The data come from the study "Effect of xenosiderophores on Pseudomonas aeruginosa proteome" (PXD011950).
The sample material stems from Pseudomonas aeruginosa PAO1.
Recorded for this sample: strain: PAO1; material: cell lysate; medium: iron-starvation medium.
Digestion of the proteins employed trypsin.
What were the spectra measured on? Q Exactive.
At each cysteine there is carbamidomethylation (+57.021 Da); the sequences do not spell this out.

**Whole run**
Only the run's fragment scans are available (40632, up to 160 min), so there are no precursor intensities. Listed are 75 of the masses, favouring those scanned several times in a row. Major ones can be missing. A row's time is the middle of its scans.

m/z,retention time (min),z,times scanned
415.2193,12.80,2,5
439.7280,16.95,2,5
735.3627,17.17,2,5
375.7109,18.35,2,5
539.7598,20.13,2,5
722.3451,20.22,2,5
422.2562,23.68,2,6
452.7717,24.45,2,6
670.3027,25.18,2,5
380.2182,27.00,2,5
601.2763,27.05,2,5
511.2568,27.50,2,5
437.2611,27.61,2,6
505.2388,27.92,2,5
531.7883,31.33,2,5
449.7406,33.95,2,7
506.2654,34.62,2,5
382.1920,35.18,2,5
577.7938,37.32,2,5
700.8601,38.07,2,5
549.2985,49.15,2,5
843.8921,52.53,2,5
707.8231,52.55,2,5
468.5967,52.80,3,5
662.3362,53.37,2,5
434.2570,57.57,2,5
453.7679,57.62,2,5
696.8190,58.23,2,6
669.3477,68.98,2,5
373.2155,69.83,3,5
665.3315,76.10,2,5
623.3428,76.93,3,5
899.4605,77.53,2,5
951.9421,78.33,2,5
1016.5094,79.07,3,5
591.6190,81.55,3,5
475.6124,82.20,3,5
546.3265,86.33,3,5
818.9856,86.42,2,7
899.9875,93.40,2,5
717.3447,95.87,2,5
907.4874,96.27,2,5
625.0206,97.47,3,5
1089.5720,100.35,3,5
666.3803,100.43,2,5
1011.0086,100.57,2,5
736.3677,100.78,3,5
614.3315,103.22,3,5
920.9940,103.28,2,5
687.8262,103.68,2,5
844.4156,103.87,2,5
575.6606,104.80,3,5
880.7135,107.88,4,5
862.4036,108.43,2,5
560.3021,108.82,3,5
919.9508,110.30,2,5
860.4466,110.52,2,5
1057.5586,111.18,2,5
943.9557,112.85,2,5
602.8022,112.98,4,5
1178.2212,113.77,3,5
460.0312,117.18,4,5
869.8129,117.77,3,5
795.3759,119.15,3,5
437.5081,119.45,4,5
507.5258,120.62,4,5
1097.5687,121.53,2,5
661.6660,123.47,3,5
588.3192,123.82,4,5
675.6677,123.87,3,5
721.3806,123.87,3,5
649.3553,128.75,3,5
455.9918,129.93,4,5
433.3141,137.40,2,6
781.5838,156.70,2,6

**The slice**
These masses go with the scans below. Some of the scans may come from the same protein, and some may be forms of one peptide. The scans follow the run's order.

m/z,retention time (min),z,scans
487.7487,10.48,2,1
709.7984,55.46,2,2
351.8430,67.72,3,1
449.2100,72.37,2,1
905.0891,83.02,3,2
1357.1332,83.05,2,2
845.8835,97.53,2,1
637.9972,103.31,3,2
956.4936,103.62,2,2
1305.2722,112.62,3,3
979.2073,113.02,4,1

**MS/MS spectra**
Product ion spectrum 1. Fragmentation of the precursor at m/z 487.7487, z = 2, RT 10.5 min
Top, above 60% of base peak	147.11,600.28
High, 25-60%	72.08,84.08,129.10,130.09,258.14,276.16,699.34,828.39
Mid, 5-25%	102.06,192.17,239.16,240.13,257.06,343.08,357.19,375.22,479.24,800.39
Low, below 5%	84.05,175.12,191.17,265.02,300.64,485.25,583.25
Interpreted peaks:
mz,ion
147.11,y1 +K
276.16,y2 +E
375.22,y3 +V
357.19,b3 +RAE
485.25,b4 +Q
600.28,b5 +D
300.64,b5²⁺
699.34,b6 +V
828.39,b7 +E
129.10,y1-H2O
130.09,y1-NH3
258.14,y2-H2O
800.39,y7-H2O
583.25,b5-NH3
479.24,prec-NH3²⁺
72.08,immonium V
84.05,immonium E-H2O
84.08,immonium K-NH3
102.06,immonium E
Likeliest peptide: RAEQDVEK 0.99
Protein: Protein GrpE (grpE, Q9HV42)

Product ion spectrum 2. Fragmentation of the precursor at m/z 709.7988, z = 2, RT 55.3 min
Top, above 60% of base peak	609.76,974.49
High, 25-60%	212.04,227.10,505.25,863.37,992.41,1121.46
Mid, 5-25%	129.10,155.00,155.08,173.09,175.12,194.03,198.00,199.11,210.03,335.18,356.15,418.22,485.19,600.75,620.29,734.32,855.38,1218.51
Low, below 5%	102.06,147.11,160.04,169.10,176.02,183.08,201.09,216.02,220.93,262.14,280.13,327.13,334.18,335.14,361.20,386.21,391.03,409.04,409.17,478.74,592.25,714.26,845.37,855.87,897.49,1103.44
Interpreted peaks:
mz,ion
175.12,y1 +R
361.20,y2 +W
418.22,y3 +G
505.25,y4 +S
620.29,y5 +D
734.32,y6 +N
863.37,y7 +E
992.41,y8 +E
1121.46,y9 +E
1218.51,y10 +P
609.76,y10²⁺
201.09,b2 +EA
1103.44,y9-H2O
600.75,y10-H2O²⁺
183.08,b2-H2O
280.13,b3-H2O
409.17,b4-H2O
102.06,a1
173.09,a2
169.10,int(AP)
199.11,int(PE-CO)
227.10,int(PE)
356.15,int(PEE)
714.26,int(PEEEND)
Likeliest peptide: EAPEEENDSGWR 0.90
Protein: Immunity protein Imm33 domain-containing protein (PA2504, Q9I0X8)

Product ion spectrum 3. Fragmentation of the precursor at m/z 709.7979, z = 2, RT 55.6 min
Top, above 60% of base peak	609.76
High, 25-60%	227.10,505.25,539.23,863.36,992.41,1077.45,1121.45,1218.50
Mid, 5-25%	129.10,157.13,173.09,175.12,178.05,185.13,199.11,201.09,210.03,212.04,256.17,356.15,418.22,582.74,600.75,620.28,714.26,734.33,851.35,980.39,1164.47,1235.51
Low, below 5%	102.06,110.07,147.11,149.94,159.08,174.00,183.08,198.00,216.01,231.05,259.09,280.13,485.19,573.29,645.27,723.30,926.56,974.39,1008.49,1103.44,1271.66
The same precursor as scan 2 and at about the same time. The peaks in common include scan 2's y4, y5, y6, y7, y8, y9, y10 and y10²⁺.
Interpreted peaks:
mz,ion
175.12,y1 +R
418.22,y3 +GW
505.25,y4 +S
620.28,y5 +D
734.33,y6 +N
863.36,y7 +E
992.41,y8 +E
1121.45,y9 +E
1218.50,y10 +P
609.76,y10²⁺
645.27,y11²⁺ +A
201.09,b2 +EA
1103.44,y9-H2O
600.75,y10-H2O²⁺
183.08,b2-H2O
280.13,b3-H2O
102.06,a1
173.09,a2
199.11,int(PE-CO)
227.10,int(PE)
259.09,int(EE)
356.15,int(PEE)
485.19,int(PEEE)
714.26,int(PEEEND)
Likeliest peptide: EAPEEENDSGWR 0.99
Protein: Immunity protein Imm33 domain-containing protein (PA2504, Q9I0X8)
Likely also present: AIASPEGACCVER, charge 2, m/z 710.32; its peaks: b2 185.13, b3 256.17, y7 851.35, y9 1077.45, y10 1164.47

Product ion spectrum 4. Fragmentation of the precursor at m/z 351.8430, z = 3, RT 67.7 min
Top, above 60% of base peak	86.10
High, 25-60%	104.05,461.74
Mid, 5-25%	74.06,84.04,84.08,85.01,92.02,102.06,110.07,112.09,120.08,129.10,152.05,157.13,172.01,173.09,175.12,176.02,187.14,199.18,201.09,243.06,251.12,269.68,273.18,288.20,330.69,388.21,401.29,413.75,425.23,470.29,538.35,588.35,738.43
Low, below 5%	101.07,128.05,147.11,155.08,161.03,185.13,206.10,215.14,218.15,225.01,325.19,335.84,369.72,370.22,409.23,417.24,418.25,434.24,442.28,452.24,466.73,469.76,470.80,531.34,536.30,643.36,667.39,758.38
Interpreted peaks:
mz,ion
175.12,y1 +R
273.18,y4²⁺ +TLR
330.69,y5²⁺ +D
388.21,y6²⁺ +D
461.74,y7²⁺ +F
643.36,y5-NH3
758.38,y6-NH3
251.12,a2
187.14,int(TL-CO)
215.14,int(TL)
74.06,immonium T
86.10,immonium L/I
104.05,immonium M
112.09,immonium R-NH3
120.08,immonium F
Likeliest peptide: MFDDTLRR 0.95
Protein: Protein GrpE (grpE, Q9HV42)
Likely also present: LAEAEHLLR, charge 3, m/z 351.20; its peaks: b2 185.13, y2 288.20, y3 401.29, y4 538.35, y5 667.39, y6 738.43

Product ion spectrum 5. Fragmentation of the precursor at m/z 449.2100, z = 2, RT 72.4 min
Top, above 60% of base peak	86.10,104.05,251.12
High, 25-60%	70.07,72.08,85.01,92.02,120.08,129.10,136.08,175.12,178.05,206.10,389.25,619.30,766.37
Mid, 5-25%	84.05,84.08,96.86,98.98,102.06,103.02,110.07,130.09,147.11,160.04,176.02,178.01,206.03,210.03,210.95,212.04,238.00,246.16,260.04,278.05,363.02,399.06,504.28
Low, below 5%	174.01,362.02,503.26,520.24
Interpreted peaks:
mz,ion
175.12,y1 +R
389.25,y3 +TL
504.28,y4 +D
619.30,y5 +D
766.37,y6 +F
251.12,a2
86.10,immonium L/I
104.05,immonium M
120.08,immonium F
Likeliest peptide: MFDDTLR 0.99
Protein: Protein GrpE (grpE, Q9HV42)

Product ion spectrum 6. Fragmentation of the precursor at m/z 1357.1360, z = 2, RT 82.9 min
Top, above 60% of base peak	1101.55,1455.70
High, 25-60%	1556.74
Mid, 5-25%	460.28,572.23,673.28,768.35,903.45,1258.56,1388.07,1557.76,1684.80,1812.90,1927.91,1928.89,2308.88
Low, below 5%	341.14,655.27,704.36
Interpreted peaks:
mz,ion
460.28,y4
704.36,y6 +ED
903.45,y9 +GAA
1101.55,y11 +PT
1455.70,y14 +PEQ
1556.74,y15 +T
1684.80,y16 +Q
1812.90,y17 +Q
1927.91,y18 +D
572.23,b5
673.28,b6 +T
1258.56,b11
655.27,b6-H2O
768.35,b7-H2O
Likeliest peptide: ADEQQTLDQQTPEQPTGAAEDLTAR 0.90
Protein: Protein GrpE (grpE, Q9HV42)

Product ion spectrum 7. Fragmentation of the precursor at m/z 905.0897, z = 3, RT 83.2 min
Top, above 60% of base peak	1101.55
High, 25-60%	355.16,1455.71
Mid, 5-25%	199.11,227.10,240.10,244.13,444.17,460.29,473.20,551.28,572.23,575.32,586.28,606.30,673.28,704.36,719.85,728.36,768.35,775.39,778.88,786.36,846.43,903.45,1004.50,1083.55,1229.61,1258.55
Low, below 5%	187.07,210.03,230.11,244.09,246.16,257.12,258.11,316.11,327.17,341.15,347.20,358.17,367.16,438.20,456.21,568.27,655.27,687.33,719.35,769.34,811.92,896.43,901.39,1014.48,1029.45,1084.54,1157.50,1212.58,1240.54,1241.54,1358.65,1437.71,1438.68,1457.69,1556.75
Same neutral mass as scan 6, at another charge and at about the same time. The peaks in common include that scan's b6, b11, y4, y6, y9, y11, y14 and y15.
Interpreted peaks:
mz,ion
246.16,y2 +AR
347.20,y3 +T
460.29,y4 +L
575.32,y5 +D
704.36,y6 +E
775.39,y7 +A
846.43,y8 +A
903.45,y9 +G
1004.50,y10 +T
1101.55,y11 +P
551.28,y11²⁺
1229.61,y12 +Q
1358.65,y13 +E
1455.71,y14 +P
728.36,y14²⁺
1556.75,y15 +T
778.88,y15²⁺
187.07,b2 +AD
316.11,b3 +E
444.17,b4 +Q
572.23,b5 +Q
673.28,b6 +T
786.36,b7 +L
901.39,b8 +D
1029.45,b9 +Q
1157.50,b10 +Q
1258.55,b11 +T
687.33,y6-NH3
1083.55,y11-H2O
1212.58,y12-NH3
606.30,y12-H2O²⁺
1437.71,y14-H2O
1438.68,y14-NH3
719.35,y14-H2O²⁺
719.85,y14-NH3²⁺
655.27,b6-H2O
768.35,b7-H2O
769.34,b7-NH3
1240.54,b11-H2O
1241.54,b11-NH3
199.11,int(TP)
227.10,int(PE)
230.11,int(QT)
240.10,int(EQ-H2O)
244.09,int(DQ)
257.12,int(QQ)
258.11,int(EQ)
327.17,int(QTP)
355.16,int(PEQ)
358.17,int(QQT)
456.21,int(QTPE)
473.20,int(DQQT)
Likeliest peptide: ADEQQTLDQQTPEQPTGAAEDLTAR 0.99
Protein: Protein GrpE (grpE, Q9HV42)

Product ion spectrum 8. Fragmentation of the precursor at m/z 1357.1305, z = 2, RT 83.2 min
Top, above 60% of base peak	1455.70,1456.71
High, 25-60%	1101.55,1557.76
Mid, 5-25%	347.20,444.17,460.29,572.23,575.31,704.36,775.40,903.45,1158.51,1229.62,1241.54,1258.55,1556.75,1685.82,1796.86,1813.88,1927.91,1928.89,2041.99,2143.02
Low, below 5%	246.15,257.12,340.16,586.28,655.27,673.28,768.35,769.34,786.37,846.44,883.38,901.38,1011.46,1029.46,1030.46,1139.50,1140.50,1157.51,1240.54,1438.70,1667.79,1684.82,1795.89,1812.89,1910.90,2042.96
The same neutral mass as scan 7, at another charge and at about the same time. Recurring here: that scan's y6, y7, y8, y9, y11, y12, y14 and y15.
Interpreted peaks:
mz,ion
246.15,y2 +AR
347.20,y3 +T
460.29,y4 +L
575.31,y5 +D
704.36,y6 +E
775.40,y7 +A
846.44,y8 +A
903.45,y9 +G
1101.55,y11 +PT
1229.62,y12 +Q
1455.70,y14 +PE
1556.75,y15 +T
1684.82,y16 +Q
1812.89,y17 +Q
1927.91,y18 +D
444.17,b4
572.23,b5 +Q
673.28,b6 +T
786.37,b7 +L
901.38,b8 +D
1029.46,b9 +Q
1157.51,b10 +Q
1258.55,b11 +T
1438.70,y14-NH3
1667.79,y16-NH3
1910.90,y18-NH3
655.27,b6-H2O
768.35,b7-H2O
769.34,b7-NH3
883.38,b8-H2O
1011.46,b9-H2O
1139.50,b10-H2O
1140.50,b10-NH3
1240.54,b11-H2O
1241.54,b11-NH3
257.12,int(QQ)
1030.46,b9+i
1456.71,y14+i
Likeliest peptide: ADEQQTLDQQTPEQPTGAAEDLTAR 0.99
Protein: Protein GrpE (grpE, Q9HV42)

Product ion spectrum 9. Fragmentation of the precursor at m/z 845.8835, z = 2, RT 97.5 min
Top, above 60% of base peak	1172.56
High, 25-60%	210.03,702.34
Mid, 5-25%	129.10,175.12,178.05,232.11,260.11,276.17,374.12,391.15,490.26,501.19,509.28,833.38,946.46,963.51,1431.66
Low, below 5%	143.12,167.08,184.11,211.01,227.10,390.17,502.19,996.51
Interpreted peaks:
mz,ion
175.12,y1 +R
276.17,y2 +T
490.26,y4 +VD
702.34,y6 +PD
833.38,y7 +M
946.46,y8 +L
1172.56,y10 +PE
1431.66,y12 +MQ
260.11,b2 +QM
391.15,b3 +M
374.12,b3-NH3
501.19,b4-H2O
232.11,a2
227.10,int(PE)
Likeliest peptide: QMMQPELMPDVDTR 0.99
Protein: Uncharacterized protein (PA1305, Q9I439)

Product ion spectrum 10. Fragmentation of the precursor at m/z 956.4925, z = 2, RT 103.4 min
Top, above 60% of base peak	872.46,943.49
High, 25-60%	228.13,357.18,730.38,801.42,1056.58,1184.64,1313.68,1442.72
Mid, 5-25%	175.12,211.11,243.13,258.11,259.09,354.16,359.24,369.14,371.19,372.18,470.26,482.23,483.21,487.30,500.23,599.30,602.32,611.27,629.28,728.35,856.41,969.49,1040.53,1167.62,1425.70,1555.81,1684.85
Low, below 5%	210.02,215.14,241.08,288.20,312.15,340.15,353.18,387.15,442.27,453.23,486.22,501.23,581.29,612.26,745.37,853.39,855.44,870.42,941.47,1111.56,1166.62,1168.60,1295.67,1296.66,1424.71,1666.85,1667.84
Interpreted peaks:
mz,ion
175.12,y1 +R
288.20,y2 +L
359.24,y3 +A
487.30,y4 +Q
602.32,y5 +D
730.38,y6 +Q
801.42,y7 +A
872.46,y8 +A
943.49,y9 +A
1056.58,y10 +L
1184.64,y11 +Q
1313.68,y12 +E
1442.72,y13 +E
1555.81,y14 +L
1684.85,y15 +E
228.13,b2 +VQ
357.18,b3 +E
470.26,b4 +L
599.30,b5 +E
728.35,b6 +E
856.41,b7 +Q
969.49,b8 +L
1040.53,b9 +A
1111.56,b10 +A
855.44,y8-NH3
1166.62,y11-H2O
1295.67,y12-H2O
1296.66,y12-NH3
1424.71,y13-H2O
1666.85,y15-H2O
1667.84,y15-NH3
211.11,b2-NH3
340.15,b3-NH3
453.23,b4-NH3
581.29,b5-H2O
442.27,a4
215.14,int(EL-CO)
241.08,int(EE-H2O)
243.13,int(EL)
258.11,int(QE)
259.09,int(EE)
353.18,int(QEL-H2O)
354.16,int(ELE-H2O)
369.14,int(EEQ-H2O)
371.19,int(QEL)
372.18,int(ELE)
387.15,int(EEQ)
500.23,int(QELE)
Likeliest peptide: VQELEEQLAAAQDQALR 0.99
Protein: Protein GrpE (grpE, Q9HV42)

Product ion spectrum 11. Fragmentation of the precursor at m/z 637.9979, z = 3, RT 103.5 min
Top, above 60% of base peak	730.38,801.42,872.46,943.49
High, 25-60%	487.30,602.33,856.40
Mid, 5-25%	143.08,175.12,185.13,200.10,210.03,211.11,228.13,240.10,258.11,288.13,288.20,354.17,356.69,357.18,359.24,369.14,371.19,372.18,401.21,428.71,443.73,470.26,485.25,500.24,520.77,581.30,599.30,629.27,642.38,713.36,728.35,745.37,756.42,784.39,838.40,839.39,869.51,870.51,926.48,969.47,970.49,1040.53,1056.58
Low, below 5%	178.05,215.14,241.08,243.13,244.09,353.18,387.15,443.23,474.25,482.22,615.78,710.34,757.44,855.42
Same neutral mass as scan 10, at another charge and at about the same time. Shared peaks include that scan's y3, y4, y5, y6, y7, y8, y9 and y10.
Interpreted peaks:
mz,ion
175.12,y1 +R
288.20,y2 +L
359.24,y3 +A
487.30,y4 +Q
602.33,y5 +D
730.38,y6 +Q
801.42,y7 +A
401.21,y7²⁺
872.46,y8 +A
943.49,y9 +A
1056.58,y10 +L
228.13,b2 +VQ
357.18,b3 +E
470.26,b4 +L
599.30,b5 +E
728.35,b6 +E
856.40,b7 +Q
1040.53,b9 +LA
713.36,y6-NH3
356.69,y6-H2O²⁺
784.39,y7-NH3
855.42,y8-NH3
926.48,y9-NH3
211.11,b2-NH3
581.30,b5-H2O
710.34,b6-H2O
838.40,b7-H2O
143.08,int(AA)
185.13,int(LA)
200.10,int(AQ)
215.14,int(EL-CO)
240.10,int(QE-H2O)
243.13,int(EL)
244.09,int(QD)
258.11,int(QE)
353.18,int(QEL-H2O)
354.17,int(ELE-H2O)
369.14,int(EEQ-H2O)
371.19,int(QEL)
372.18,int(ELE)
387.15,int(EEQ)
500.24,int(QELE)
Likeliest peptide: VQELEEQLAAAQDQALR 0.99
Protein: Protein GrpE (grpE, Q9HV42)

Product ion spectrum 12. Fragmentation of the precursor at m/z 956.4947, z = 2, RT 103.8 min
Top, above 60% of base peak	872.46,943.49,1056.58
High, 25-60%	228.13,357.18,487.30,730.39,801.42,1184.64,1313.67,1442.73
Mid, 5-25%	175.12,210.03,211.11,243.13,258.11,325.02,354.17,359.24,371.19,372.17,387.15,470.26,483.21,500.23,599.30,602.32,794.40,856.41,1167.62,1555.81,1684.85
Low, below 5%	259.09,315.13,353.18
The same neutral mass as scan 11, at another charge and at about the same time. The peaks in common include scan 11's y3, y4, y5, y6, y7, y8, y9 and y10.
Interpreted peaks:
mz,ion
175.12,y1 +R
359.24,y3 +AL
487.30,y4 +Q
602.32,y5 +D
730.39,y6 +Q
801.42,y7 +A
872.46,y8 +A
943.49,y9 +A
1056.58,y10 +L
1184.64,y11 +Q
1313.67,y12 +E
1442.73,y13 +E
1555.81,y14 +L
1684.85,y15 +E
228.13,b2 +VQ
357.18,b3 +E
470.26,b4 +L
599.30,b5 +E
856.41,b7 +EQ
1167.62,y11-NH3
211.11,b2-NH3
243.13,int(EL)
258.11,int(QE)
259.09,int(EE)
315.13,int(AQD)
354.17,int(ELE-H2O)
371.19,int(QEL)
372.17,int(ELE)
387.15,int(EEQ)
500.23,int(QELE)
Likeliest peptide: VQELEEQLAAAQDQALR 0.99
Protein: Protein GrpE (grpE, Q9HV42)

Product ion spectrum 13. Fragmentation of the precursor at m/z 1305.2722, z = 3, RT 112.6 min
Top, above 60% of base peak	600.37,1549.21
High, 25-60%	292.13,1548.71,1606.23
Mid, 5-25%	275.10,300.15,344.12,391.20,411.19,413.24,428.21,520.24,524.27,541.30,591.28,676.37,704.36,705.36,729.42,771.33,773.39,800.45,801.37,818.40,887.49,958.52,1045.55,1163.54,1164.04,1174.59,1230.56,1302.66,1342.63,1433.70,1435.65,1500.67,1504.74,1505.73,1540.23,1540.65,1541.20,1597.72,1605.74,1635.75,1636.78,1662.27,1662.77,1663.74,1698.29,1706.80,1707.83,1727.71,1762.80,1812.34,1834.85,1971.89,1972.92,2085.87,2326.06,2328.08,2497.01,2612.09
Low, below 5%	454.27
Interpreted peaks:
mz,ion
600.37,y6
729.42,y7 +E
800.45,y8 +A
887.49,y9 +S
958.52,y10 +A
1045.55,y11 +S
1174.59,y12 +E
1302.66,y13 +Q
1433.70,y14 +M
1504.74,y15 +A
1635.75,y16 +M
1706.80,y17 +A
1834.85,y18 +Q
1971.89,y19 +H
2326.06,y22 +PEQ
1163.54,y22²⁺
1342.63,y25²⁺ +PFN
1435.65,y27²⁺ +GE
1548.71,y29²⁺ +PE
1605.74,y30²⁺ +N
1662.27,y31²⁺ +L
292.13,b2 +YQ
391.20,b3 +V
520.24,b4 +E
591.28,b5 +A
704.36,b6 +L
818.40,b7 +N
1230.56,b11
275.10,b2-NH3
801.37,b7-NH3
676.37,a6
300.15,int(VEA)
413.24,int(VEAL)
428.21,int(QVEA)
454.27,int(PGSVL)
1164.04,y22²⁺+i
1505.73,y15+i
1549.21,y29²⁺+i
1662.77,y31²⁺+i
Likeliest peptide: YQVEALNPEGEPFNPEQHQAMAMQESASAEPGSVLK 0.99
Protein: Protein GrpE (grpE, Q9HV42)

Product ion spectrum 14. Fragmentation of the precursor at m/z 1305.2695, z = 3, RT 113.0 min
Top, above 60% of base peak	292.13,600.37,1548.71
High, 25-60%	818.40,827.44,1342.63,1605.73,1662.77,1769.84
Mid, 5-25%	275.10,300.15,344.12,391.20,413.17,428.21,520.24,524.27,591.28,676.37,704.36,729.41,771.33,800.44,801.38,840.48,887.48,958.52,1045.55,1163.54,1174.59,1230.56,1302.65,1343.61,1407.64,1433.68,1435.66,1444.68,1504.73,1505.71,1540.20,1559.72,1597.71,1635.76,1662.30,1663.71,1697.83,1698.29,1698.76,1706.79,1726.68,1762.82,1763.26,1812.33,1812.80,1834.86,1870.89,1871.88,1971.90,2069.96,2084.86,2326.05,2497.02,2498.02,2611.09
The same precursor as scan 13 and at about the same time. Recurring here: scan 13's y18, y19, y22, y22²⁺, y25²⁺, y27²⁺, y29²⁺ and y30²⁺.
Interpreted peaks:
mz,ion
600.37,y6
729.41,y7 +E
800.44,y8 +A
887.48,y9 +S
958.52,y10 +A
1045.55,y11 +S
1174.59,y12 +E
1302.65,y13 +Q
1433.68,y14 +M
1504.73,y15 +A
1635.76,y16 +M
1706.79,y17 +A
1834.86,y18 +Q
1971.90,y19 +H
2326.05,y22 +PEQ
1163.54,y22²⁺
1342.63,y25²⁺ +PFN
1435.66,y27²⁺ +GE
1548.71,y29²⁺ +PE
1605.73,y30²⁺ +N
292.13,b2 +YQ
391.20,b3 +V
520.24,b4 +E
591.28,b5 +A
704.36,b6 +L
818.40,b7 +N
1230.56,b11
1540.20,y29-NH3²⁺
275.10,b2-NH3
801.38,b7-NH3
676.37,a6
300.15,int(VEA)
413.17,int(PEGE)
428.21,int(QVEA)
Likeliest peptide: YQVEALNPEGEPFNPEQHQAMAMQESASAEPGSVLK 0.99
Protein: Protein GrpE (grpE, Q9HV42)

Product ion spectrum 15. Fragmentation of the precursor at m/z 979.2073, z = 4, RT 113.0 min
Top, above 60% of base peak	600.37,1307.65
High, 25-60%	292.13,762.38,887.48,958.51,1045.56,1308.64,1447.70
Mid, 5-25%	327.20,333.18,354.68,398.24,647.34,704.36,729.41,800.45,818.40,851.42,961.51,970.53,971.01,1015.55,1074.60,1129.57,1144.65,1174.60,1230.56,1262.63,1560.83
The same neutral mass as scan 13, at another charge and at about the same time. Shared peaks include scan 13's b11, y6, y7, y8, y9, y10, y11 and y12.
Interpreted peaks:
mz,ion
600.37,y6
729.41,y7 +E
800.45,y8 +A
887.48,y9 +S
958.51,y10 +A
1045.56,y11 +S
1174.60,y12 +E
292.13,b2 +YQ
704.36,b6
818.40,b7 +N
1230.56,b11
Likeliest peptide: YQVEALNPEGEPFNPEQHQAMAMQESASAEPGSVLK 0.90
Protein: Protein GrpE (grpE, Q9HV42)

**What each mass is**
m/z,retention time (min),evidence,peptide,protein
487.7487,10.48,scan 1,RAEQDVEK,grpE
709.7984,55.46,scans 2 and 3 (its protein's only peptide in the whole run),EAPEEENDSGWR,Immunity protein Imm33 domain-containing protein (Q9I0X8) (rests on one peptide)
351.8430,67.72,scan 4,MFDDTLRR,grpE
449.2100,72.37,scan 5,MFDDTLR,grpE
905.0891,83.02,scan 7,ADEQQTLDQQTPEQPTGAAEDLTAR,grpE
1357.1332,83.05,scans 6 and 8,ADEQQTLDQQTPEQPTGAAEDLTAR,grpE
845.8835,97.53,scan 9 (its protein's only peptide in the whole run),QMMQPELMPDVDTR,Uncharacterized protein (Q9I439) (rests on one peptide)
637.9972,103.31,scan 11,VQELEEQLAAAQDQALR,grpE
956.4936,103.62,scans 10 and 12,VQELEEQLAAAQDQALR,grpE
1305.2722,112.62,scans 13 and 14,YQVEALNPEGEPFNPEQHQAMAMQESASAEPGSVLK,grpE
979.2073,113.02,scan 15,YQVEALNPEGEPFNPEQHQAMAMQESASAEPGSVLK,grpE

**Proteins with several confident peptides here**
- Scans 1, 4, 5, 6, 7, 8, 10, 11, 12, 13, 14 and 15: 6 peptides of Protein GrpE (grpE, Q9HV42). These scans cover residues 2-43, 54-61 and 108-151 of its 186 residues.